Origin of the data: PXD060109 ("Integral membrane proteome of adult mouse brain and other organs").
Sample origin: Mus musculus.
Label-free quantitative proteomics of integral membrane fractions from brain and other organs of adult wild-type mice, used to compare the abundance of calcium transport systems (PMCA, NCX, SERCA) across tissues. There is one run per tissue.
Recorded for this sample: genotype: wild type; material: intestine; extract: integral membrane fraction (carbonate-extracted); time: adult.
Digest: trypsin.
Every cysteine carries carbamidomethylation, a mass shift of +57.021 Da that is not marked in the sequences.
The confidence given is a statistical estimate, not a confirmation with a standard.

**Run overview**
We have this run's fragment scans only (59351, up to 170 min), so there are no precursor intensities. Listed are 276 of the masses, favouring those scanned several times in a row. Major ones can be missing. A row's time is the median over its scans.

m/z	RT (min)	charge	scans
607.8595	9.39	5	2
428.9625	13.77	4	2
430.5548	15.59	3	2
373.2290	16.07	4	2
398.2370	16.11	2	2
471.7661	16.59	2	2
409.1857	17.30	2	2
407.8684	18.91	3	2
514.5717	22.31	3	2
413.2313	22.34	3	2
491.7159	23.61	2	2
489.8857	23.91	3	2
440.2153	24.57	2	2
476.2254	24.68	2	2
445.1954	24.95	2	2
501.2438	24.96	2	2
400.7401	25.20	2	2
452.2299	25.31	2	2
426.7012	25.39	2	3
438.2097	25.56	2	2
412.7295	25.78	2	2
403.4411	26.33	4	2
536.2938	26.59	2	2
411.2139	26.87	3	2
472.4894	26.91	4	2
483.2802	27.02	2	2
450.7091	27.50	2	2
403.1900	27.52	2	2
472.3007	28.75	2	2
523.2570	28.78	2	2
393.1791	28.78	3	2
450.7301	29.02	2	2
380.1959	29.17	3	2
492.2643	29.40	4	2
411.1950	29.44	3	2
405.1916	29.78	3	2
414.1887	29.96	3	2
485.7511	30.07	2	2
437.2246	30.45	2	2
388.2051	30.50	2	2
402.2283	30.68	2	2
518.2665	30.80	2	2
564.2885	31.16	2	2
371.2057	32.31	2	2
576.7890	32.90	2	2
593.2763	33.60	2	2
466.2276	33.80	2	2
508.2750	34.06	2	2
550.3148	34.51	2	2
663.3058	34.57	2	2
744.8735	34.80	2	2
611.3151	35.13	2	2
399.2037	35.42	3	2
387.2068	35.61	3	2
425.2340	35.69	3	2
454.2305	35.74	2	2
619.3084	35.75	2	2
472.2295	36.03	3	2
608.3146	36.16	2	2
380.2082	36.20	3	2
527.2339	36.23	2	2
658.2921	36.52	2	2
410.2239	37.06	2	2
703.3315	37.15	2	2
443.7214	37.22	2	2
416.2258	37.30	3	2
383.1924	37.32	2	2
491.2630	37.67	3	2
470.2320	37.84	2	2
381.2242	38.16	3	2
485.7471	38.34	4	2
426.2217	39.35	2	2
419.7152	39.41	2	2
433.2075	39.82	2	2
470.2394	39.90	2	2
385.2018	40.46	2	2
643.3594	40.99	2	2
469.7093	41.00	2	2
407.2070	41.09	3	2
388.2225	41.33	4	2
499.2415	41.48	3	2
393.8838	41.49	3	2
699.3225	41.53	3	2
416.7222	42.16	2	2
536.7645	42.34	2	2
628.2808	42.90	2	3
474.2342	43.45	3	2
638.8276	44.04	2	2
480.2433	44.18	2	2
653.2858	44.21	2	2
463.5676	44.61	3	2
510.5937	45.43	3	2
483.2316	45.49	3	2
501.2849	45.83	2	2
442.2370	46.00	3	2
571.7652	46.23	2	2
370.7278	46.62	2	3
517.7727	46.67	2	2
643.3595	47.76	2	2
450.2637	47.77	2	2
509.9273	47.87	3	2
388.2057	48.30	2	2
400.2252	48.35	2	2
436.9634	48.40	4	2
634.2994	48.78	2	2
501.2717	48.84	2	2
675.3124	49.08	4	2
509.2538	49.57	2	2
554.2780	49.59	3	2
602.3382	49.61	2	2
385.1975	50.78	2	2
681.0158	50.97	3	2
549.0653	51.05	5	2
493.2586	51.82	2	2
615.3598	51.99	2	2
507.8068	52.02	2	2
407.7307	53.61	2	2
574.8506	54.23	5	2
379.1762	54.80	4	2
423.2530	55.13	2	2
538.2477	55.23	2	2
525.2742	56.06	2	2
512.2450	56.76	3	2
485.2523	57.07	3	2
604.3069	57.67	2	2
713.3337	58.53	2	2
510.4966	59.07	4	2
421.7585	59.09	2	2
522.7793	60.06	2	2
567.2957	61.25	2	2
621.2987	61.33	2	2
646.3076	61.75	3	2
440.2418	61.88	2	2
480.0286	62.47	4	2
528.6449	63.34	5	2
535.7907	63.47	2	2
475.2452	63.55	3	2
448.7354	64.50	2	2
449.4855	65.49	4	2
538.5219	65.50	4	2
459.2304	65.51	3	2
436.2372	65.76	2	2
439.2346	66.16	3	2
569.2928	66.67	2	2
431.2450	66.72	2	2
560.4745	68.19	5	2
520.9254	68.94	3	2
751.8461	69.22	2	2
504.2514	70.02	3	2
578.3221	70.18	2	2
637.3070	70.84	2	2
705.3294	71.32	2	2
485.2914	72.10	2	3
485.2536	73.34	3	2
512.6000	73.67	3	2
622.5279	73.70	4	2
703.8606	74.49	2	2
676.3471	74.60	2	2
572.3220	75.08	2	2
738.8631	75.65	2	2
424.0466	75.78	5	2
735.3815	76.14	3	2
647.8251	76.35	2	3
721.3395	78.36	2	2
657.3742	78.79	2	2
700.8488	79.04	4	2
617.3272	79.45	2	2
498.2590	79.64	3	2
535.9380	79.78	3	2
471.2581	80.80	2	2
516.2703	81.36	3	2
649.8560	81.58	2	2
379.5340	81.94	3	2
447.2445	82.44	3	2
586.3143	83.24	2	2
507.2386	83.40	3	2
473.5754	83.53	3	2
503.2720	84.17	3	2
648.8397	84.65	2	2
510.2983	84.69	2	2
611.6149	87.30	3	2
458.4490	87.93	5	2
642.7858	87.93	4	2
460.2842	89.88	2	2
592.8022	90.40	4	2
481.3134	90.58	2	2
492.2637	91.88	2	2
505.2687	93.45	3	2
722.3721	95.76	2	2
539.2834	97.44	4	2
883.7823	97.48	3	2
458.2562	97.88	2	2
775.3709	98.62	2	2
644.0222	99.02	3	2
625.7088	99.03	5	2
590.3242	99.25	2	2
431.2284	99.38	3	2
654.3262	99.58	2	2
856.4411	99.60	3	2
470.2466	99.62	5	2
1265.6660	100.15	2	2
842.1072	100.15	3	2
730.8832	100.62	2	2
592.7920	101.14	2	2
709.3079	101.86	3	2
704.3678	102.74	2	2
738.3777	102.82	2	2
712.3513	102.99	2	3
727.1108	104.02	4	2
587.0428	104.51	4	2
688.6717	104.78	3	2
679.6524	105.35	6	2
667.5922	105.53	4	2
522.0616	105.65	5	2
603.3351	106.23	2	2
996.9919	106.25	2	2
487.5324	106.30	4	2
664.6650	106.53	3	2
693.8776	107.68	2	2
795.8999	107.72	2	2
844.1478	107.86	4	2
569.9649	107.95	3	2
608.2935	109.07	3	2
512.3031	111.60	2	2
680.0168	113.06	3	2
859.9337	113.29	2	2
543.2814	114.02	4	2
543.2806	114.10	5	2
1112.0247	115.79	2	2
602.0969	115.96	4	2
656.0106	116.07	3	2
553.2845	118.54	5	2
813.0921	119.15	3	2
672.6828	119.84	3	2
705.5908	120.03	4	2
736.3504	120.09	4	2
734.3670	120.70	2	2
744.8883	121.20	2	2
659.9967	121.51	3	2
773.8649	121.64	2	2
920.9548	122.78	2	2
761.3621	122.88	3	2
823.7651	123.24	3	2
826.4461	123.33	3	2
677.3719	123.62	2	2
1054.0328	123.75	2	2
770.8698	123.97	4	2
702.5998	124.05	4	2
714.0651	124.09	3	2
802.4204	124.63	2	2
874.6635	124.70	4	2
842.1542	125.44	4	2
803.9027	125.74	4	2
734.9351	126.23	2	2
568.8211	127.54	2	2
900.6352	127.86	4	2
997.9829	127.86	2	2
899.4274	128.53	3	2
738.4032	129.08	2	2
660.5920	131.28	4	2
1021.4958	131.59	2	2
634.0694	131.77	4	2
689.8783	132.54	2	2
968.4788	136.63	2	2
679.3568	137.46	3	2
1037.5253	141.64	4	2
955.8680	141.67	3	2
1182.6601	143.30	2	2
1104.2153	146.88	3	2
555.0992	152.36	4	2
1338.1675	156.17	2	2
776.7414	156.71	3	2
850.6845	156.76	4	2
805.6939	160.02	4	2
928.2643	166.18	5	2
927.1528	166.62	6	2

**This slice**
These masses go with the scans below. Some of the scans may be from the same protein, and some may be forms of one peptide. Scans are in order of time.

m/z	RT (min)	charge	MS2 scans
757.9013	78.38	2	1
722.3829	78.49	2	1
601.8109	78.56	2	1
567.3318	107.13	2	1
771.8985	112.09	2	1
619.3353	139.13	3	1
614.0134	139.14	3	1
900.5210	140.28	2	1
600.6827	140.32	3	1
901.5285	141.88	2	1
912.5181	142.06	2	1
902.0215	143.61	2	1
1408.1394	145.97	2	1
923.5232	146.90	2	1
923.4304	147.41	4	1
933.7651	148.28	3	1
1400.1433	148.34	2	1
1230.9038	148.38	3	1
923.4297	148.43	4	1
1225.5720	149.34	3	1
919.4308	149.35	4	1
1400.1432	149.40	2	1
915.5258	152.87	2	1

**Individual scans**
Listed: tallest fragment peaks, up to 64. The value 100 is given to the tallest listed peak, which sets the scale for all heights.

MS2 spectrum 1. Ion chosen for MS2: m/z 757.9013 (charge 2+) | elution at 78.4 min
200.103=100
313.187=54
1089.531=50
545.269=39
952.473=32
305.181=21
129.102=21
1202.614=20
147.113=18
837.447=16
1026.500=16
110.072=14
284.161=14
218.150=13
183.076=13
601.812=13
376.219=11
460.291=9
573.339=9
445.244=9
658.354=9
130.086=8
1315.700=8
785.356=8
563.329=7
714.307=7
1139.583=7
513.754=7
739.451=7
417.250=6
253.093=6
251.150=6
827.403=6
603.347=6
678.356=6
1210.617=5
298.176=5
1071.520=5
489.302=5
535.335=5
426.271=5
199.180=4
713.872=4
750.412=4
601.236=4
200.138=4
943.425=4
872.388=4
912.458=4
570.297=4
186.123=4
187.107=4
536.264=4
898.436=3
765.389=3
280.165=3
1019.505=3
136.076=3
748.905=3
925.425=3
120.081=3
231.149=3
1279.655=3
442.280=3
Shortlist:
- AQIIHDSFNLASAK (99%)
Peak annotations: imm. H (110.072), imm. F (120.081), y1-H2O (129.102), y1-NH3 (130.086), y1 (147.113), b2-NH3 (183.076), b2 (200.103), y2-H2O (200.138), y2 (218.150), int. IH (251.150), int. HD (253.093), y3 (305.181), b3 (313.187), y4 (376.219), b4 (426.271), y5 (489.302), b9^2+ (513.754), a5 (535.335), y10-H2O^2+ (536.264), y10^2+ (545.269), b5 (563.329), b10^2+ (570.297), y11^2+ (601.812), y6 (603.347), y12^2+ (658.354), b6 (678.356), y13-NH3^2+ (713.872), y7 (750.412), b7 (765.389), y8 (837.447), b8 (912.458), y9 (952.473), b9 (1026.500), y10-H2O (1071.520), y10 (1089.531), b10 (1139.583), y11 (1202.614), b11 (1210.617), y12 (1315.700)

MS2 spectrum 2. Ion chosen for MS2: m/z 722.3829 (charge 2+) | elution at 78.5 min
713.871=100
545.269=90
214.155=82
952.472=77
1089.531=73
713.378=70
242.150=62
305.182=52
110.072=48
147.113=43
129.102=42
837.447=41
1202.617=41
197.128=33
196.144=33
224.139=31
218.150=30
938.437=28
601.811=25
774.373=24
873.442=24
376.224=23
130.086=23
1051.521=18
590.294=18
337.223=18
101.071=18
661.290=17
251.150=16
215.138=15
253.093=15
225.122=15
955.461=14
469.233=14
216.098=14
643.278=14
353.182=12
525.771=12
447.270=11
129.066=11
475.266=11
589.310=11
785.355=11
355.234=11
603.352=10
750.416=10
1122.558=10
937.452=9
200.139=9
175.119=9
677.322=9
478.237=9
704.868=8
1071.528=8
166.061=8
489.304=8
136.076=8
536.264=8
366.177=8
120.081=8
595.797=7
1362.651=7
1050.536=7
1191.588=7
Relative to scan 1, the neutral mass is about 71.04 Da lighter. Shared peaks include that scan's y6, y7, y8, y9, y10, y10^2+, y11 and y11^2+. Shifted by that mass, divided by the ion's charge: that scan's b3 to 242.150 (b2 here), b4 to 355.234 (b3 here), b9 to 955.461 (b8 here), b9^2+ to 478.237 (b8^2+ here).
Shortlist:
- QIIHDSFNLASAK (99%)
Peak annotations: a1 (101.071), imm. H (110.072), imm. F (120.081), y1-H2O (129.102), y1-NH3 (130.086), y1 (147.113), y2-H2O (200.139), a2 (214.155), y2 (218.150), b2-H2O (224.139), b2-NH3 (225.122), b2 (242.150), int. IH (251.150), int. HD (253.093), y3 (305.182), b3-H2O (337.223), b3 (355.234), int. IHD (366.177), b8-H2O^2+ (469.233), b4-NH3 (475.266), b8^2+ (478.237), y5 (489.304), b9-H2O^2+ (525.771), y10-H2O^2+ (536.264), y10^2+ (545.269), b5-H2O (589.310), b5-NH3 (590.294), y11^2+ (601.811), y6 (603.352), b6-NH3 (677.322), precursor-H2O^2+ (713.378), precursor-NH3^2+ (713.871), y7 (750.416), y8 (837.447), b8-H2O (937.452), b8-NH3 (938.437), y9 (952.472), b8 (955.461), b9-H2O (1050.536), b9-NH3 (1051.521), y10-H2O (1071.528), y10 (1089.531), b10-NH3 (1122.558), y11 (1202.617)

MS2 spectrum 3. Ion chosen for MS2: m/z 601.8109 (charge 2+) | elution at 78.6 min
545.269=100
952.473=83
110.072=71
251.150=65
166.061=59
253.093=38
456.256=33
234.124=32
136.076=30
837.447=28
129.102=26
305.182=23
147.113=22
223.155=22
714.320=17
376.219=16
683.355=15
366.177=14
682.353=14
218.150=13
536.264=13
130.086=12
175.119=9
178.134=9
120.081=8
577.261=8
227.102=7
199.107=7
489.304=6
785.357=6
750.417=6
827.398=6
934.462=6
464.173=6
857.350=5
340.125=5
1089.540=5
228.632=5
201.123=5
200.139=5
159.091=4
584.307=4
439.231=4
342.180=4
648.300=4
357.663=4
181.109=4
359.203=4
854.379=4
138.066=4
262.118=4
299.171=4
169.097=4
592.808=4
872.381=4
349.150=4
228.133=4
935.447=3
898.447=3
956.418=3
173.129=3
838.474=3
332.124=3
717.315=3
Against scan 2, the neutral mass is about 241.14 Da lighter. Recurring here: that scan's y2, y3, y5, y7, y8, y9, y10 and y10^2+. Shifted by that mass, divided by the ion's charge: that scan's b8 to 714.320 (b6 here), b8^2+ to 357.663 (b6^2+ here).
Shortlist:
- IHDSFNLASAK (99%)
Peak annotations: imm. H (110.072), imm. F (120.081), y1-H2O (129.102), y1-NH3 (130.086), y1 (147.113), y2-H2O (200.139), y2-NH3 (201.123), y2 (218.150), a2 (223.155), int. NL (228.133), int. FN-CO (234.124), b2 (251.150), int. HD (253.093), int. FN (262.118), int. NLA (299.171), y3 (305.182), int. HDS (340.125), b6-NH3^2+ (349.150), b6^2+ (357.663), b3 (366.177), y4 (376.219), y5 (489.304), y10-H2O^2+ (536.264), y10^2+ (545.269), precursor-H2O^2+ (592.808), b6 (714.320), y7 (750.417), b7 (827.398), y8 (837.447), b8 (898.447), y9-H2O (934.462), y9-NH3 (935.447), y9 (952.473), y10 (1089.540)

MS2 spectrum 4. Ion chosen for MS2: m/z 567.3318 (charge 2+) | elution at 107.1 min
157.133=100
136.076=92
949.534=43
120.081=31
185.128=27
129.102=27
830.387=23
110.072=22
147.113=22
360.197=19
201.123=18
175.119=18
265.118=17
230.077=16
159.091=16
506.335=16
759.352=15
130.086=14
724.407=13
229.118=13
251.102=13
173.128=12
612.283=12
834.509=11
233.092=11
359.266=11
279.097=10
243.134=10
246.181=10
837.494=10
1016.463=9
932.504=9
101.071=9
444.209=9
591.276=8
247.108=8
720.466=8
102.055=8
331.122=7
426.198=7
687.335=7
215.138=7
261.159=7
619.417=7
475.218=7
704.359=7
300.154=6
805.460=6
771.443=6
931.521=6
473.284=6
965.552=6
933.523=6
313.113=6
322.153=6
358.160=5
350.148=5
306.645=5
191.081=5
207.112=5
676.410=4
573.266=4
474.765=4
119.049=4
Shortlist:
- ALDNTLFLVK (99%)
Peak annotations: imm. F (120.081), y1-H2O (129.102), y1-NH3 (130.086), y1 (147.113), a2 (157.133), b2 (185.128), y2 (246.181), b3 (300.154), int. DNT-H2O (313.113), int. DNT (331.122), y3 (359.266), int. LDNT (444.209), y4 (506.335), y5 (619.417), y6 (720.466), y7 (834.509), y8-H2O (931.521), y8-NH3 (932.504), y8 (949.534)

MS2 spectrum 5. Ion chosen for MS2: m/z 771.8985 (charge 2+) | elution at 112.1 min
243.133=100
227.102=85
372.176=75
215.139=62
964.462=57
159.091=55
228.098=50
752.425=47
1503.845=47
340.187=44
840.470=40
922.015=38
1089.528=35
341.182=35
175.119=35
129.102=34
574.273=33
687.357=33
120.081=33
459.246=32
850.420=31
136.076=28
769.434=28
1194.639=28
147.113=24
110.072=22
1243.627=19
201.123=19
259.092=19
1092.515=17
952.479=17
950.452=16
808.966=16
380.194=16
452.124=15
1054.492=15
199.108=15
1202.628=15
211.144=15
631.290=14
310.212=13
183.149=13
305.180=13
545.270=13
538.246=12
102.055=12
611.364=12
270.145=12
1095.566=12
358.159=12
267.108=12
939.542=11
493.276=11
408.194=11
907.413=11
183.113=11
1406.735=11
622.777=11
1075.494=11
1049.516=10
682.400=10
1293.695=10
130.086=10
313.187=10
Against scan 1, the neutral mass is about 27.99 Da heavier. Recurring here: scan 1's y1, y3, y9, y10, y10^2+ and y11. Shifted by that mass: that scan's b2 to 228.098, b3 to 341.182, b9 to 1054.492.
Shortlist:
- (+27.99)-AQIIHDSFNLASAK (85%)
Peak annotations: imm. H (110.072), imm. F (120.081), y1-H2O (129.102), y1-NH3 (130.086), y1 (147.113), y2-NH3 (201.123), b2 (228.098), y3 (305.180), a3 (313.187), b3 (341.182), y10^2+ (545.270), y9 (952.479), b9 (1054.492), y10 (1089.528), y11 (1202.628)

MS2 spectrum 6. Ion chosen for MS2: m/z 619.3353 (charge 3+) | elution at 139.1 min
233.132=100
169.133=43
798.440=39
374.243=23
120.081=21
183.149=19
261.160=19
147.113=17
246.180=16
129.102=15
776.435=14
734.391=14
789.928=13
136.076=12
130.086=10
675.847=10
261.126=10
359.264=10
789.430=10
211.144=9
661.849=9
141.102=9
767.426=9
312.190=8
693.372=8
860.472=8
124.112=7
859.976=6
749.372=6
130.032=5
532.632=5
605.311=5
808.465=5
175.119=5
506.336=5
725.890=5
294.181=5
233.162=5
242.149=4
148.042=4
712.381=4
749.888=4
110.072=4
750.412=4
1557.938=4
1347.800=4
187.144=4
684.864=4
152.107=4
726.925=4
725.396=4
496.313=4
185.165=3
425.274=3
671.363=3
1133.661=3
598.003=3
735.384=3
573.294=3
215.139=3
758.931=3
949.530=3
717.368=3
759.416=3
Shortlist: no confident match

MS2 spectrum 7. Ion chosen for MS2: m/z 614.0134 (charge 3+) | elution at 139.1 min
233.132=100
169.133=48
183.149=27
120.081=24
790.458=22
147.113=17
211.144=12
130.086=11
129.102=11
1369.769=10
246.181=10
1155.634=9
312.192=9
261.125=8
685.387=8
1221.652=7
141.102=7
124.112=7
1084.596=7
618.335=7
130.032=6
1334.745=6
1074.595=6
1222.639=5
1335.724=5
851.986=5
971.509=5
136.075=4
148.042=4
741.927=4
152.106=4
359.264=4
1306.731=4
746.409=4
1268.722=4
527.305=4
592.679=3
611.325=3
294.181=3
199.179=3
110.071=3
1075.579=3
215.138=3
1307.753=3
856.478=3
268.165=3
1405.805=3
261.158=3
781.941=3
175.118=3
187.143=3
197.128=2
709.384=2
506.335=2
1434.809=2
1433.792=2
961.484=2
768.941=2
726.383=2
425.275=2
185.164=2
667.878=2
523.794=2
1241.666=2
Relative to scan 4, the neutral mass is about 706.37 Da heavier. The peaks in common include that scan's y1, y2, y3 and y4.
Shortlist:
- M(+15.99)IPITLALDNTLFLVK, carrying a sodium ion in place of a proton (+21.982 Da) at an undetermined site (90%)
Peak annotations: imm. F (120.081), y1-H2O (129.102), y1-NH3 (130.086), y1 (147.113), int. IP-CO (183.149), int. IT-CO (187.143), b2-CH4SO (197.128), int. IP (211.144), int. IT (215.138), a2 (233.132), y2 (246.181), b2 (261.125), int. LF (261.158), b3-CH4SO (294.181), int. PIT (312.192), y3 (359.264), int. IPIT (425.275), y4 (506.335), y14^3+ (527.305), precursor-CH4SO^3+ (592.679), b6 (685.387), y13^2+ (741.927), y14-NH3^2+ (781.941), y14^2+ (790.458), y8 (971.509), y9 (1084.596), y10 (1155.634), y11 (1268.722), y12 (1369.769)

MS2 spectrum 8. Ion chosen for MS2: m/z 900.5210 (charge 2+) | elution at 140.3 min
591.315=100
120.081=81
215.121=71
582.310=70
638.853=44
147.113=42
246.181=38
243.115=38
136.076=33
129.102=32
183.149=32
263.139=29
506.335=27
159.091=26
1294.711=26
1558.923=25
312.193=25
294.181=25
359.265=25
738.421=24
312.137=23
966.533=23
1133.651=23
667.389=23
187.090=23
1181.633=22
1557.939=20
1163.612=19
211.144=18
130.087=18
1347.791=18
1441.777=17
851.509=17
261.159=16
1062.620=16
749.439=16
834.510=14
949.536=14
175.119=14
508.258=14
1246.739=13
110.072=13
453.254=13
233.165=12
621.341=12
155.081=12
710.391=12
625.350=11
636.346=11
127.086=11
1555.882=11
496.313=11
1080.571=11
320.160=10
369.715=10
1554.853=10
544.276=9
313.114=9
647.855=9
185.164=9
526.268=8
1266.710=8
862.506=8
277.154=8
Shortlist: not identified

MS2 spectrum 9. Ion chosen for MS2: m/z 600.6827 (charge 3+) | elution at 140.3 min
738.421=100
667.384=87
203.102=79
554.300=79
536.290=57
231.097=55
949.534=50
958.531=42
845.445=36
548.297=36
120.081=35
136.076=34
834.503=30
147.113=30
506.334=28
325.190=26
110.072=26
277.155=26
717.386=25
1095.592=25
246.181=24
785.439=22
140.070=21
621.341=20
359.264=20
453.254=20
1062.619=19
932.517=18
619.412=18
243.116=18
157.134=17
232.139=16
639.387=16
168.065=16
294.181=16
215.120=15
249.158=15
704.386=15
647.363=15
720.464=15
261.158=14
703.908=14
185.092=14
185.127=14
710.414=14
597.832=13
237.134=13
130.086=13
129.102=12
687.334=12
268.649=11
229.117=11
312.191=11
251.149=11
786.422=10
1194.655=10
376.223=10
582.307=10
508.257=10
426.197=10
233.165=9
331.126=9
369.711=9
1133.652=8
Shortlist:
- M(+15.99)IPIT(-18.01)LALDNTLFLVK (50%)
Peak annotations: imm. F (120.081), y1-H2O (129.102), y1-NH3 (130.086), y1 (147.113), int. LA-CO (157.134), int. LA (185.127), int. LD (229.117), int. LF-CO (233.165), b2-H2O (243.116), y2 (246.181), int. LF (261.158), b3-CH4SO (294.181), int. DNT (331.126), y3 (359.264), b4-H2O (453.254), y4 (506.334), b5-H2O (536.290), b5 (554.300), y5 (619.412), a6 (639.387), b6 (667.384), y6 (720.464), b7 (738.421), y7 (834.503), y8 (949.534), y9 (1062.619), y10 (1133.652)

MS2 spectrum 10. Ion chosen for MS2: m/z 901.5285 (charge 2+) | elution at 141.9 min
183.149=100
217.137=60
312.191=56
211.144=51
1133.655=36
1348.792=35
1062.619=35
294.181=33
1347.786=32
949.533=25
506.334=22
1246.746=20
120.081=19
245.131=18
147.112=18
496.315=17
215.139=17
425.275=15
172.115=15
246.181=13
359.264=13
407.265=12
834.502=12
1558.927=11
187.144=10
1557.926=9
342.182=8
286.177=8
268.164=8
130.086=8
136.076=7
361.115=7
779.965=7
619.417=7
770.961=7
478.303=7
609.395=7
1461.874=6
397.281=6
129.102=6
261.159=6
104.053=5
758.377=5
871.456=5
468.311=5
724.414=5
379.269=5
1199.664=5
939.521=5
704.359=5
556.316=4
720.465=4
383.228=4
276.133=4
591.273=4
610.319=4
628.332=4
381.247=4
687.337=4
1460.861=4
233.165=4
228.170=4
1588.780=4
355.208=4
Against scan 4, this peptide measures about 668.39 Da heavier. Recurring here: that scan's y1, y2, y3, y4, y5, y6, y7 and y8.
Shortlist:
- MIPITLALDNTLFLVK (99%)
Peak annotations: imm. M (104.053), imm. F (120.081), y1-H2O (129.102), y1-NH3 (130.086), y1 (147.112), int. IP-CO (183.149), int. IT-CO (187.144), int. IP (211.144), int. IT (215.139), a2 (217.137), y2-H2O (228.170), int. LF-CO (233.165), b2 (245.131), y2 (246.181), int. LF (261.159), int. TLA-H2O (268.164), int. TLA (286.177), int. PIT-H2O (294.181), int. PIT (312.191), b3 (342.182), y3 (359.264), int. IPIT (425.275), int. PITLA (496.315), y4 (506.334), b5 (556.316), int. PITLAL (609.395), y5 (619.417), y6 (720.465), y7 (834.502), y8 (949.533), y9 (1062.619), y10 (1133.655), y11 (1246.746), y12 (1347.786), y12 13C (1348.792), y13 (1460.861), y13 13C (1461.874), y14 (1557.926), y14 13C (1558.927)

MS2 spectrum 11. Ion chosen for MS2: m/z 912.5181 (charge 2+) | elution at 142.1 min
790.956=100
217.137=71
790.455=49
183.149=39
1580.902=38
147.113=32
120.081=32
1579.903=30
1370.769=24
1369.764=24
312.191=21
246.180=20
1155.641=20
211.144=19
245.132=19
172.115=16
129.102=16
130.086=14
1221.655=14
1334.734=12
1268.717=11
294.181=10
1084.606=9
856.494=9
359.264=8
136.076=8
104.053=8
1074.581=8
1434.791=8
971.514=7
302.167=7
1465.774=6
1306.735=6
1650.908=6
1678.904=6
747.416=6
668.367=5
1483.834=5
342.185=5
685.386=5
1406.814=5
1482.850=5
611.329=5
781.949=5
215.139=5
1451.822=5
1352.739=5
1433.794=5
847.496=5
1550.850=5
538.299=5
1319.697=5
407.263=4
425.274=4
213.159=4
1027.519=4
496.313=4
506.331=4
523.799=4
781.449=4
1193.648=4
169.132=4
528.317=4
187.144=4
Relative to scan 7, the neutral mass is about 16.00 Da lighter. The peaks in common include scan 7's y3, y4, y8, y9, y10, y11, y12 and y14^2+. Moved by the same mass: scan 7's b2 to 245.132.
Shortlist:
- MIPITLALDNTLFLVK with a sodium ion in place of a proton (+21.982 Da); the site is not settled (90%)
Peak annotations: imm. M (104.053), imm. F (120.081), y1-H2O (129.102), y1-NH3 (130.086), y1 (147.113), int. IP-CO (183.149), int. IT-CO (187.144), int. IP (211.144), int. LV (213.159), int. IT (215.139), a2 (217.137), b2 (245.132), y2 (246.180), int. PIT-H2O (294.181), int. PIT (312.191), b3 (342.185), y3 (359.264), int. IPIT (425.274), int. PITLA (496.313), y4 (506.331), b5-H2O (538.299), y12^2+ (685.386), y14-H2O^2+ (781.449), y14-NH3^2+ (781.949), y14^2+ (790.455), y8 (971.514), y9 (1084.606), y10 (1155.641), y11 (1268.717), y12-NH3 (1352.739), y12 (1369.764), y12 13C (1370.769), b13 (1465.774), y13 (1482.850), y14 (1579.903), y14 13C (1580.902)

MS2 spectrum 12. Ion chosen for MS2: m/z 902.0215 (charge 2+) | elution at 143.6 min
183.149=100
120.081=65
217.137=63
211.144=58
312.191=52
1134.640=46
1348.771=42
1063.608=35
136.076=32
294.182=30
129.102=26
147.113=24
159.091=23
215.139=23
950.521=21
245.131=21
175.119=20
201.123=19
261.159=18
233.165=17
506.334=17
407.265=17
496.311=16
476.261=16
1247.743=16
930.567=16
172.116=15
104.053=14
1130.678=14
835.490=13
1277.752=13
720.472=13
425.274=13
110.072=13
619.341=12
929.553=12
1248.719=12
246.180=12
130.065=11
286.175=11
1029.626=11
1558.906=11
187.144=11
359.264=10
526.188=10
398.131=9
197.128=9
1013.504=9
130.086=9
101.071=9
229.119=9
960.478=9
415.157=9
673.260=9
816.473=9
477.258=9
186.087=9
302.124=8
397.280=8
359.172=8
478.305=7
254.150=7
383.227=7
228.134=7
Relative to scan 10, the neutral mass is about 0.99 Da heavier. The peaks in common include that scan's b2, y1, y2, y3, y4 and y6. Moved by the same mass: scan 10's y7 to 835.490, y8 to 950.521, y9 to 1063.608, y10 to 1134.640, y12 to 1348.771.
Shortlist:
- MIPITLALDN(+0.98)TLFLVK (99%)
Peak annotations: imm. M (104.053), imm. F (120.081), y1-H2O (129.102), y1-NH3 (130.086), y1 (147.113), a2 (217.137), b2 (245.131), y2 (246.180), int. TLA (286.175), int. PIT-H2O (294.182), int. PIT (312.191), y3 (359.264), int. IPIT (425.274), int. PITLA (496.311), y4 (506.334), y6 (720.472), y7 (835.490), y8 (950.521), y9 (1063.608), y10 (1134.640), y12 (1348.771), y14 (1558.906)

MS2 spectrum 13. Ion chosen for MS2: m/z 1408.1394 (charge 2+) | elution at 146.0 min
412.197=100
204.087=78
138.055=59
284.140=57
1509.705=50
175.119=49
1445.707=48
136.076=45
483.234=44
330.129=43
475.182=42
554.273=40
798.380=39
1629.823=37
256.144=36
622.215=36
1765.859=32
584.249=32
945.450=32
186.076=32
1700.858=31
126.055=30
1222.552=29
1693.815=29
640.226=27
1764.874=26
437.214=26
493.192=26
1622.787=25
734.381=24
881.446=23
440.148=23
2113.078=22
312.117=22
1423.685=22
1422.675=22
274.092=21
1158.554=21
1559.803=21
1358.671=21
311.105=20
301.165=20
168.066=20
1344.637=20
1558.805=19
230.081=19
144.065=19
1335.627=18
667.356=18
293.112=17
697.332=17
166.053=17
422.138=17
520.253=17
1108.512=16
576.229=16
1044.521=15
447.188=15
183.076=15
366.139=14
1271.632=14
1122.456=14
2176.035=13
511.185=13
Shortlist:
- EAEYM(+15.99)PWQAALSSLNYFTLM(+15.99)FDR (99%)
Peak annotations: imm. Y (136.076), y1 (175.119), b2-H2O (183.076), b3-H2O (312.117), b3 (330.129), int. PWQ (412.197), int. EYM(+15.99)-H2O (422.138), y3 (437.214), int. EYM(+15.99) (440.148), b4-H2O (475.182), int. PWQA (483.234), b4 (493.192), int. AEYM(+15.99) (511.185), y4-CH4SO (520.253), int. PWQAA (554.273), b5-CH4SO (576.229), y4 (584.249), b5-H2O (622.215), b5 (640.226), int. PWQAAL (667.356), y5 (697.332), y6-CH4SO (734.381), y6 (798.380), y7-CH4SO (881.446), y7 (945.450), y8 (1108.512), b9 (1122.456), y9-CH4SO (1158.554), y9 (1222.552), y10-CH4SO (1271.632), y10 (1335.627), y11-CH4SO (1358.671), y11 (1422.675), y11 13C (1423.685), y12-CH4SO (1445.707), y12 (1509.705), y13 (1622.787), y14-CH4SO (1629.823), y14 (1693.815), y15-CH4SO (1700.858), y15 (1764.874), y18 (2176.035)

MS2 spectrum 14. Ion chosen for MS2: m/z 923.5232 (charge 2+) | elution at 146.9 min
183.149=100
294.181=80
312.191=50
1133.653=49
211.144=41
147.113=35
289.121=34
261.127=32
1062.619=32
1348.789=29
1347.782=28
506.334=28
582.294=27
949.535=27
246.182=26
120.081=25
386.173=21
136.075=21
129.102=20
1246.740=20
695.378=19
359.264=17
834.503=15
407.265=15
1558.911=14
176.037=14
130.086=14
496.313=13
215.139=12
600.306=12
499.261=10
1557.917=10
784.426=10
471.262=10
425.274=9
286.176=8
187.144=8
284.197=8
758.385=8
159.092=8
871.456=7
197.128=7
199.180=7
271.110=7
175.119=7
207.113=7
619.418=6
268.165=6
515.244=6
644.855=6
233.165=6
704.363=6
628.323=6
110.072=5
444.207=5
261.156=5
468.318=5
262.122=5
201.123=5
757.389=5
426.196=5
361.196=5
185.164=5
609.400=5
Relative to scan 7, this peptide measures about 6.01 Da heavier. The peaks in common include scan 7's y1, y2, y3 and y4.
Shortlist:
- (+27.99)-M(+15.99)IPITLALDNTLFLVK (90%)
Peak annotations: imm. F (120.081), y1-H2O (129.102), y1-NH3 (130.086), y1 (147.113), b1 (176.037), int. IP-CO (183.149), int. IT-CO (187.144), int. IT-H2O (197.128), int. IP (211.144), int. IT (215.139), y2 (246.182), a2 (261.127), int. TLA-H2O (268.165), b2-H2O (271.110), int. TLA (286.176), b2 (289.121), int. PIT-H2O (294.181), int. PIT (312.191), y3 (359.264), b3 (386.173), int. IPIT (425.274), int. LDNT (444.207), a4 (471.262), int. PITLA (496.313), b4 (499.261), y4 (506.334), b5-H2O (582.294), b5 (600.306), int. PITLAL (609.400), y5 (619.418), b6-H2O (695.378), b7 (784.426), y7 (834.503), y8 (949.535), y9 (1062.619), y10 (1133.653), y11 (1246.740), y12 (1347.782), y12 13C (1348.789), y14 (1557.917), y14 13C (1558.911)

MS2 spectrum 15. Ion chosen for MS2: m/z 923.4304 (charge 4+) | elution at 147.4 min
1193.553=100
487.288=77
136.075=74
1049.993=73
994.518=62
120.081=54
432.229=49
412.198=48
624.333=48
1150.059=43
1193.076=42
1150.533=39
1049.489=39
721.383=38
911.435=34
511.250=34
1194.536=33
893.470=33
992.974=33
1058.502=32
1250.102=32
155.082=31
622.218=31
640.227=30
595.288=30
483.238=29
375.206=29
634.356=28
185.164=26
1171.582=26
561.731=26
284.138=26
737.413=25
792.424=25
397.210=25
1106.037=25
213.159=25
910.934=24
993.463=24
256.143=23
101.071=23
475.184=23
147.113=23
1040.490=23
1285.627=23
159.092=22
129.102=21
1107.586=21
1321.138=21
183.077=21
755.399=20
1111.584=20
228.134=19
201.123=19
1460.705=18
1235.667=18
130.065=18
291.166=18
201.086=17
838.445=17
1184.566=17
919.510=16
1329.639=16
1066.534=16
Shortlist:
- EAEYM(+15.99)PWQAALSSLNYFTLMFDRSEVYGPMK (90%)
Peak annotations: imm. Q (101.071), imm. F (120.081), y1-H2O (129.102), imm. Y (136.075), y1 (147.113), imm. W (159.092), b2-H2O (183.077), b2 (201.086), y3 (375.206), y7^2+ (412.198), y4 (432.229), b4-H2O (475.184), int. PWQA (483.238), y5 (595.288), b5-H2O (622.218), b5 (640.227), y15^2+ (910.934), y15^2+ 13C (911.435), y17-H2O^2+ (1040.490), y17^2+ (1049.489), y17^2+ 13C (1049.993), y9 (1066.534), y18^2+ (1106.037), y20-NH3^2+ (1184.566), y20^2+ (1193.076)

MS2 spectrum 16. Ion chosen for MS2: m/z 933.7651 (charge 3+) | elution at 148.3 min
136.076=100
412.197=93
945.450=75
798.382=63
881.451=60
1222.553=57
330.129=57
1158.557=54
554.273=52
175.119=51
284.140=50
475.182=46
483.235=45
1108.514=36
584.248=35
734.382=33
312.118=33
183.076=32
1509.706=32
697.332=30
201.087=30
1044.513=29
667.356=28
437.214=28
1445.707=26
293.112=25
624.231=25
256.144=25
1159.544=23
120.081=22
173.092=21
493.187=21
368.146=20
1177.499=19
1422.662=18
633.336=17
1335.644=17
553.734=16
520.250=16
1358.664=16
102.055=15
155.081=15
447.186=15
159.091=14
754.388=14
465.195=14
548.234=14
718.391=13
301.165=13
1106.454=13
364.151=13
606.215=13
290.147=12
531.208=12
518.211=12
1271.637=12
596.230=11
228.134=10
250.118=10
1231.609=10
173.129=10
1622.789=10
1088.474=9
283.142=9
Compared with scan 13, the neutral mass is about 15.99 Da lighter. Shared peaks include that scan's y6, y7, y8, y9, y10, y11, y12 and y13. Moved by the same mass: that scan's b5 to 624.231, b9 to 1106.454.
Shortlist:
- EAEYMPWQAALSSLNYFTLM(+15.99)FDR (99%)
Peak annotations: a1 (102.055), imm. F (120.081), imm. Y (136.076), imm. W (159.091), a2 (173.092), y1 (175.119), b2-H2O (183.076), b2 (201.087), int. LN (228.134), int. PW-CO (256.144), int. PW (284.140), y2 (290.147), int. EY (293.112), b3-H2O (312.118), b3 (330.129), int. AEY (364.151), int. PWQ (412.197), y3 (437.214), b4-H2O (475.182), int. PWQA (483.235), y4-CH4SO (520.250), int. PWQAA (554.273), y4 (584.248), b5 (624.231), y5-CH4SO (633.336), int. PWQAAL (667.356), y5 (697.332), y6-CH4SO (734.382), y6 (798.382), y7-CH4SO (881.451), y7 (945.450), y8-CH4SO (1044.513), b9 (1106.454), y8 (1108.514), y9-CH4SO (1158.557), b10 (1177.499), y9 (1222.553), y10-CH4SO (1271.637), y10 (1335.644), y11-CH4SO (1358.664), y11 (1422.662), y12-CH4SO (1445.707), y12 (1509.706), y13 (1622.789)

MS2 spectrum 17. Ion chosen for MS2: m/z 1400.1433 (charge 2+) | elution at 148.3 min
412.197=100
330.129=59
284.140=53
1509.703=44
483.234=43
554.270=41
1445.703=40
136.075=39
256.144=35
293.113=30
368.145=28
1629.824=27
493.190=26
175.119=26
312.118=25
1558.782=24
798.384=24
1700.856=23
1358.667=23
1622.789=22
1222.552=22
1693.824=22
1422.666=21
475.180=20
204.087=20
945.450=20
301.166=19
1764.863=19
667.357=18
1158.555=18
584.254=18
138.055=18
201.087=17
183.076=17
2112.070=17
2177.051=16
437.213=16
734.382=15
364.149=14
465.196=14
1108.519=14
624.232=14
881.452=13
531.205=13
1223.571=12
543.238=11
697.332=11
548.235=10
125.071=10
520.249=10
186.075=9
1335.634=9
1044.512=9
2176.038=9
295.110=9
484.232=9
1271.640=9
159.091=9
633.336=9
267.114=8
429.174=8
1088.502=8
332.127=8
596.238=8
The same neutral mass as scan 16, in a different charge state and at about the same time. The peaks in common include that scan's y6, y7, y8, y9, y10, y11, y12 and y13.
Shortlist:
- EAEYMPWQAALSSLNYFTLM(+15.99)FDR (99%)
Peak annotations: imm. Y (136.075), imm. W (159.091), y1 (175.119), b2-H2O (183.076), b2 (201.087), b3-H2O (312.118), b3 (330.129), int. AEY (364.149), int. PWQ (412.197), y3 (437.213), a4 (465.196), b4-H2O (475.180), int. PWQA (483.234), b4 (493.190), y4-CH4SO (520.249), int. MPWQ (543.238), int. PWQAA (554.270), y4 (584.254), a5 (596.238), b5 (624.232), y5-CH4SO (633.336), int. PWQAAL (667.357), y5 (697.332), y6-CH4SO (734.382), y6 (798.384), y7-CH4SO (881.452), y7 (945.450), y8-CH4SO (1044.512), y8 (1108.519), y9-CH4SO (1158.555), y9 (1222.552), y10-CH4SO (1271.640), y10 (1335.634), y11-CH4SO (1358.667), y11 (1422.666), y12-CH4SO (1445.703), y12 (1509.703), y13-CH4SO (1558.782), y13 (1622.789), y14-CH4SO (1629.824), y14 (1693.824), y15-CH4SO (1700.856), y15 (1764.863), y18 (2176.038), y18 13C (2177.051)

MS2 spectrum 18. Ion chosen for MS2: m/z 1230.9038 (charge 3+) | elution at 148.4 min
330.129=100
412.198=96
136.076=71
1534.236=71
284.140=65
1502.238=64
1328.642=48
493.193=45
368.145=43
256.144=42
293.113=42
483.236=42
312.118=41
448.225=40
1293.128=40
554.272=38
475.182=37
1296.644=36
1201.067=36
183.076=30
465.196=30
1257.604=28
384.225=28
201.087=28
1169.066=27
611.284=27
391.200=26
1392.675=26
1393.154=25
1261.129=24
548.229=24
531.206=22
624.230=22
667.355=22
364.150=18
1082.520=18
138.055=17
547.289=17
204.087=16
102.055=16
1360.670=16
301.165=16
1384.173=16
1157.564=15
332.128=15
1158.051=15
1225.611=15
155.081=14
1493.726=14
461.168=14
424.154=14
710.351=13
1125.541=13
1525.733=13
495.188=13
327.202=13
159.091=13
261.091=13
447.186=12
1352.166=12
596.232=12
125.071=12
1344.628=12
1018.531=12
Against scan 16, this peptide measures about 891.42 Da heavier. The peaks in common include that scan's b2, b3 and b5.
Shortlist:
- EAEYMPWQAALSSLNYFTLMFDRSEVYGPM(+15.99)K (99%)
Peak annotations: a1 (102.055), imm. Y (136.076), int. GP (155.081), imm. W (159.091), b2-H2O (183.076), b2 (201.087), int. PW-CO (256.144), int. PW (284.140), int. EY (293.113), b3-H2O (312.118), y3-CH4SO (327.202), b3 (330.129), int. AEY (364.150), y4-CH4SO (384.225), y3 (391.200), int. PWQ (412.198), int. EYM (424.154), y4 (448.225), a4 (465.196), b4-H2O (475.182), int. PWQA (483.236), b4 (493.193), int. AEYM (495.188), y5-CH4SO (547.289), int. PWQAA (554.272), y5 (611.284), b5 (624.230), int. PWQAAL (667.355), y6 (710.351), y9-CH4SO (1018.531), y9 (1082.520), y19-CH4SO^2+ (1125.541), y19^2+ (1157.564), y20-CH4SO^2+ (1169.066), y20^2+ (1201.067), y21-CH4SO^2+ (1225.611), y21^2+ (1257.604), y22-CH4SO^2+ (1261.129), y22^2+ (1293.128), y23-CH4SO^2+ (1296.644), y23^2+ (1328.642), y11 (1344.628), y24-CH4SO^2+ (1360.670), y24-NH3^2+ (1384.173), y24^2+ (1392.675), y26-CH4SO^2+ (1502.238), y26-NH3^2+ (1525.733), y26^2+ (1534.236)

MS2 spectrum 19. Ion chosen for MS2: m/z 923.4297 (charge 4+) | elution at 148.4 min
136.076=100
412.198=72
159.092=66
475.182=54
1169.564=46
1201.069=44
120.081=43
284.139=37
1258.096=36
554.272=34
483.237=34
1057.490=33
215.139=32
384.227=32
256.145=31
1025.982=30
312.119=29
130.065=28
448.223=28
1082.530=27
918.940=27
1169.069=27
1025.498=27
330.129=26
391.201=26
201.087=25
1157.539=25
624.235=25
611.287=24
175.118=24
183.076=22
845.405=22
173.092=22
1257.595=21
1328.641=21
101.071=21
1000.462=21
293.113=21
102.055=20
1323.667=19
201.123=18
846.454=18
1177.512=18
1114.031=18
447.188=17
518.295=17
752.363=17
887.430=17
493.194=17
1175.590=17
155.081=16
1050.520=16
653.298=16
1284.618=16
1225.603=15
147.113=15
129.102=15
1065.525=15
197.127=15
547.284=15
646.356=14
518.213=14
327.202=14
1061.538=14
Same neutral mass as scan 18, at another charge and at about the same time. The peaks in common include that scan's y3, y4, y5, y9, y19^2+, y20^2+, y21^2+ and y23^2+.
Shortlist:
- EAEYMPWQAALSSLNYFTLMFDRSEVYGPM(+15.99)K (99%)
Peak annotations: imm. Q (101.071), a1 (102.055), imm. F (120.081), y1-H2O (129.102), imm. Y (136.076), y1 (147.113), int. GP (155.081), imm. W (159.092), a2 (173.092), b2-H2O (183.076), int. TL-H2O (197.127), b2 (201.087), int. LS (201.123), int. TL (215.139), int. PW-CO (256.145), int. PW (284.139), int. EY (293.113), b3-H2O (312.119), y3-CH4SO (327.202), b3 (330.129), y4-CH4SO (384.227), y3 (391.201), int. PWQ (412.198), y4 (448.223), b4-H2O (475.182), int. PWQA (483.237), b4 (493.194), y5-CH4SO (547.284), int. PWQAA (554.272), y5 (611.287), b5 (624.235), y6-CH4SO (646.356), y14^2+ (845.405), y15^2+ (918.940), y16^2+ (1000.462), y17^2+ (1057.490), y9 (1082.530), y18^2+ (1114.031), y19^2+ (1157.539), y20-CH4SO^2+ (1169.069), y20-CH4SO^2+ 13C (1169.564), b10 (1177.512), y20^2+ (1201.069), y21-CH4SO^2+ (1225.603), y21^2+ (1257.595), y21^2+ 13C (1258.096), y22-NH3^2+ (1284.618), y23^2+ (1328.641)

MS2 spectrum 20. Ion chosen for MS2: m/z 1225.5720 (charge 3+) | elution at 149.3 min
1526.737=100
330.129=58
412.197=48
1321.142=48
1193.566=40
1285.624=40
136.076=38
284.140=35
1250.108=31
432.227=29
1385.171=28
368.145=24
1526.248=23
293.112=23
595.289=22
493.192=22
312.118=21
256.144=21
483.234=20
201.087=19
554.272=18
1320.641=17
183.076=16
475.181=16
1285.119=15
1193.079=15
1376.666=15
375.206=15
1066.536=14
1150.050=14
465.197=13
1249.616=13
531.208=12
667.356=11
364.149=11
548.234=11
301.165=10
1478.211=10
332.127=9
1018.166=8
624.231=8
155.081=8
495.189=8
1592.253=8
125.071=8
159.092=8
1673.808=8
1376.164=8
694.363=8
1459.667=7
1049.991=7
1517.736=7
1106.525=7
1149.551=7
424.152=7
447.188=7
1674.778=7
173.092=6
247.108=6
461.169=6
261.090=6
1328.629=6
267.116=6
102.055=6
Compared with scan 18, the neutral mass is about 16.00 Da lighter. Recurring here: that scan's b2, b3, b4 and b5. Moved by the same mass: that scan's y3 to 375.206, y4 to 432.227, y5 to 595.289, y6 to 694.363, y9 to 1066.536.
Shortlist:
- EAEYMPWQAALSSLNYFTLMFDRSEVYGPMK (99%)
Peak annotations: a1 (102.055), imm. Y (136.076), int. GP (155.081), imm. W (159.092), a2 (173.092), b2-H2O (183.076), b2 (201.087), int. PW-CO (256.144), int. PW (284.140), int. EY (293.112), b3-H2O (312.118), b3 (330.129), int. AEY (364.149), y3 (375.206), y7^2+ (412.197), int. EYM (424.152), y4 (432.227), a4 (465.197), b4-H2O (475.181), int. PWQA (483.234), b4 (493.192), int. AEYM (495.189), int. PWQAA (554.272), y5 (595.289), b5 (624.231), int. PWQAAL (667.356), y6 (694.363), y9 (1066.536), y19^2+ (1149.551), y19^2+ 13C (1150.050), y20^2+ (1193.079), y21^2+ (1249.616), y21^2+ 13C (1250.108), y22^2+ (1285.119), y22^2+ 13C (1285.624), y23^2+ (1320.641), y23^2+ 13C (1321.142), y11 (1328.629), y24-NH3^2+ (1376.164), y24-NH3^2+ 13C (1376.666), y12 (1459.667), y26-NH3^2+ (1517.736), y26^2+ (1526.248), y14 (1673.808)

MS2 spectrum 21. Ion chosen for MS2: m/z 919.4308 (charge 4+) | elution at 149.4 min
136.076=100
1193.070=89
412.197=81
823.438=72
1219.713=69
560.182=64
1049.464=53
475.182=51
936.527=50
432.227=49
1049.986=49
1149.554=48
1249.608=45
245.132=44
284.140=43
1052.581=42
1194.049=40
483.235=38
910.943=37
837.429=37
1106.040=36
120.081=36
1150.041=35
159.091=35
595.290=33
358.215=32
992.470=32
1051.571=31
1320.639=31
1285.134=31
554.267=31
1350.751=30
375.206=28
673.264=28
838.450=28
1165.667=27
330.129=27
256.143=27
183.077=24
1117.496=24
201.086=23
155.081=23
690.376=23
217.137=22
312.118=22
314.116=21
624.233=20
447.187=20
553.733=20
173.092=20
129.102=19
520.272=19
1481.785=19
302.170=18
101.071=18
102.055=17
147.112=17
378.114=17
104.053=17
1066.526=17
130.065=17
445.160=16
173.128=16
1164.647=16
The same neutral mass as scan 20, in a different charge state and at about the same time. Shared peaks include scan 20's y5, y7^2+, y9, y19^2+, y20^2+, y21^2+, y22^2+ and y23^2+.
Shortlist:
- EAEYMPWQAALSSLNYFTLMFDRSEVYGPMK (99%)
Peak annotations: imm. Q (101.071), a1 (102.055), imm. M (104.053), imm. F (120.081), y1-H2O (129.102), imm. Y (136.076), y1 (147.112), int. GP (155.081), imm. W (159.091), a2 (173.092), b2-H2O (183.077), b2 (201.086), int. PW-CO (256.143), int. PW (284.140), b3-H2O (312.118), b3 (330.129), y3 (375.206), y7^2+ (412.197), y4 (432.227), b4-H2O (475.182), int. PWQA (483.235), y5 (595.290), b5 (624.233), y15^2+ (910.943), y16^2+ (992.470), y9 (1066.526), y18^2+ (1106.040), y19^2+ (1149.554), y20^2+ (1193.070), y21^2+ (1249.608), y22^2+ (1285.134), y23^2+ (1320.639)
Probable co-eluting peptide: MLLMMGLLLPLTYAMK (2+), giving b2 (245.132), b3 (358.215), y7 (823.438), y8 (936.527), y11 (1219.713), y12 (1350.751), y13 (1481.785)

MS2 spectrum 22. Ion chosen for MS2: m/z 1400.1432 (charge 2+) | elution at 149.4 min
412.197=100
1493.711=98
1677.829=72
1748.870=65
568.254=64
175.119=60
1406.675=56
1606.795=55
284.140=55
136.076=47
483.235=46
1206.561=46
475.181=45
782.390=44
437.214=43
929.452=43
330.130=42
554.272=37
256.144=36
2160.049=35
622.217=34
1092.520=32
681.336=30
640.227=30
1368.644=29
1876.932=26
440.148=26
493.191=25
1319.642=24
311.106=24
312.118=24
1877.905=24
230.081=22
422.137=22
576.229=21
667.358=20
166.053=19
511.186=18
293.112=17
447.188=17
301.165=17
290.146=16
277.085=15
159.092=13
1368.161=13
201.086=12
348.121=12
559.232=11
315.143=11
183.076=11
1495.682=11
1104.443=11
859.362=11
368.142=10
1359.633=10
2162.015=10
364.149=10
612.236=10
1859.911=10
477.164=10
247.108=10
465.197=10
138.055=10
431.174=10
Same precursor as scan 17. A modification may sit on another residue here, which would move the fragments between the two sites. Shared peaks include scan 17's b2, b3, b4, y1 and y3.
Shortlist:
- EAEYM(+15.99)PWQAALSSLNYFTLMFDR (99%)
Peak annotations: imm. Y (136.076), imm. W (159.092), y1 (175.119), b2-H2O (183.076), b2 (201.086), int. PW-CO (256.144), int. PW (284.140), y2 (290.146), int. EY (293.112), int. YM(+15.99) (311.106), b3-H2O (312.118), int. WQ (315.143), b3 (330.130), int. AEY (364.149), int. PWQ (412.197), int. EYM(+15.99)-H2O (422.137), int. M(+15.99)PW (431.174), y3 (437.214), int. EYM(+15.99) (440.148), a4 (465.197), b4-H2O (475.181), int. PWQA (483.235), b4 (493.191), int. AEYM(+15.99) (511.186), int. PWQAA (554.272), int. M(+15.99)PWQ (559.232), y4 (568.254), b5-CH4SO (576.229), a5 (612.236), b5-H2O (622.217), b5 (640.227), int. PWQAAL (667.358), y5 (681.336), y6 (782.390), b7-CH4SO (859.362), y7 (929.452), y8 (1092.520), b9-H2O (1104.443), y9 (1206.561), y10 (1319.642), y11 (1406.675), y12 (1493.711), y13 (1606.795), y14 (1677.829), y15 (1748.870), y16-NH3 (1859.911), y16 (1876.932), y18 (2160.049)

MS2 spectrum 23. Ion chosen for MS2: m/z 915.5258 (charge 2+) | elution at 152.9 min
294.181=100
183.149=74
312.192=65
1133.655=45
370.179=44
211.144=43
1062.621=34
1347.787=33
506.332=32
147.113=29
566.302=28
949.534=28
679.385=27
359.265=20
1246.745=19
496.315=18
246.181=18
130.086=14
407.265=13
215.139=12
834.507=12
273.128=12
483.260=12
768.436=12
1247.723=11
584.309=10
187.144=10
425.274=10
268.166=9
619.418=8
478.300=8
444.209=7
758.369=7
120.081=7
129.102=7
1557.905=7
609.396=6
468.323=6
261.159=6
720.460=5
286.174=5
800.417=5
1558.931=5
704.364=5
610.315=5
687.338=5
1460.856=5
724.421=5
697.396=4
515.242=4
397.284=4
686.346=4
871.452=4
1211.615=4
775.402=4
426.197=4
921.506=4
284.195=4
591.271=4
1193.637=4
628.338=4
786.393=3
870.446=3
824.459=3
Compared with scan 14, this peptide measures about 15.99 Da lighter. Recurring here: scan 14's y5, y7, y8, y9, y10, y11, y12 and y14. Shifted by that mass: scan 14's b2 to 273.128, b3 to 370.179, b4 to 483.260, b5 to 584.309, b7 to 768.436.
Shortlist:
- (+27.99)-MIPITLALDNTLFLVK (90%)
Peak annotations: imm. F (120.081), y1-H2O (129.102), y1-NH3 (130.086), y1 (147.113), int. IP-CO (183.149), int. IT-CO (187.144), int. IP (211.144), int. IT (215.139), y2 (246.181), int. LF (261.159), int. TLA-H2O (268.166), b2 (273.128), int. TLA (286.174), int. PIT-H2O (294.181), int. PIT (312.192), y3 (359.265), b3 (370.179), int. IPIT (425.274), int. LDNT (444.209), b4 (483.260), int. PITLA (496.315), y4 (506.332), b5-H2O (566.302), b5 (584.309), int. PITLAL (609.396), y5 (619.418), b6-H2O (679.385), b6 (697.396), y6 (720.460), b7 (768.436), y7 (834.507), y8 (949.534), y9 (1062.621), y10 (1133.655), b11-H2O (1193.637), b11 (1211.615), y11 (1246.745), y12 (1347.787), y13 (1460.856), y14 (1557.905)

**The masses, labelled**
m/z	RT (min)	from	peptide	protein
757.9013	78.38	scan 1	AQIIHDSFNLASAK	Anpep
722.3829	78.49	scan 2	QIIHDSFNLASAK	Anpep
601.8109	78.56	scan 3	IHDSFNLASAK	Anpep
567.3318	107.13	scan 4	ALDNTLFLVK	Anpep
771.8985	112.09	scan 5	(+27.99)-AQIIHDSFNLASAK	Anpep
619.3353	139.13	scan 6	no label	-
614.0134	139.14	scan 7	M(+15.99)IPITLALDNTLFLVK plus a sodium ion in place of a proton (+21.982 Da), site not determined	Anpep
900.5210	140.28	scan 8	no label	-
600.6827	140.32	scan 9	M(+15.99)IPIT(-18.01)LALDNTLFLVK (only a guess)	Anpep, if the peptide is right
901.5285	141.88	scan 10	MIPITLALDNTLFLVK	Anpep
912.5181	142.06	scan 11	MIPITLALDNTLFLVK and a sodium ion in place of a proton (+21.982 Da), position not fixed by the fragments	Anpep
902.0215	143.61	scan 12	MIPITLALDN(+0.98)TLFLVK	Anpep
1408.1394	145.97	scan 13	EAEYM(+15.99)PWQAALSSLNYFTLM(+15.99)FDR	Anpep
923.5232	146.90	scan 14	(+27.99)-M(+15.99)IPITLALDNTLFLVK	Anpep
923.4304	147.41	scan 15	EAEYM(+15.99)PWQAALSSLNYFTLMFDRSEVYGPMK	Anpep
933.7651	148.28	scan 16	EAEYMPWQAALSSLNYFTLM(+15.99)FDR	Anpep
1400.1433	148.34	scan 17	EAEYMPWQAALSSLNYFTLM(+15.99)FDR	Anpep
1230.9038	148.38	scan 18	EAEYMPWQAALSSLNYFTLMFDRSEVYGPM(+15.99)K	Anpep
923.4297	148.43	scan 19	EAEYMPWQAALSSLNYFTLMFDRSEVYGPM(+15.99)K	Anpep
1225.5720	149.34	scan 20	EAEYMPWQAALSSLNYFTLMFDRSEVYGPMK	Anpep
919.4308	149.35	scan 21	EAEYMPWQAALSSLNYFTLMFDRSEVYGPMK	Anpep
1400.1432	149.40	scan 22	EAEYM(+15.99)PWQAALSSLNYFTLMFDR	Anpep
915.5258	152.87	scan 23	(+27.99)-MIPITLALDNTLFLVK	Anpep

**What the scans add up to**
- Scans 1, 2, 3, 4, 5, 7, 10, 11, 12, 13, 14, 15, 16, 17, 18, 19, 20, 21, 22 and 23: 7 peptides of Aminopeptidase N (Anpep, P97449). These scans cover residues 658-718 of its 966 residues. Scan 9 may belong here too.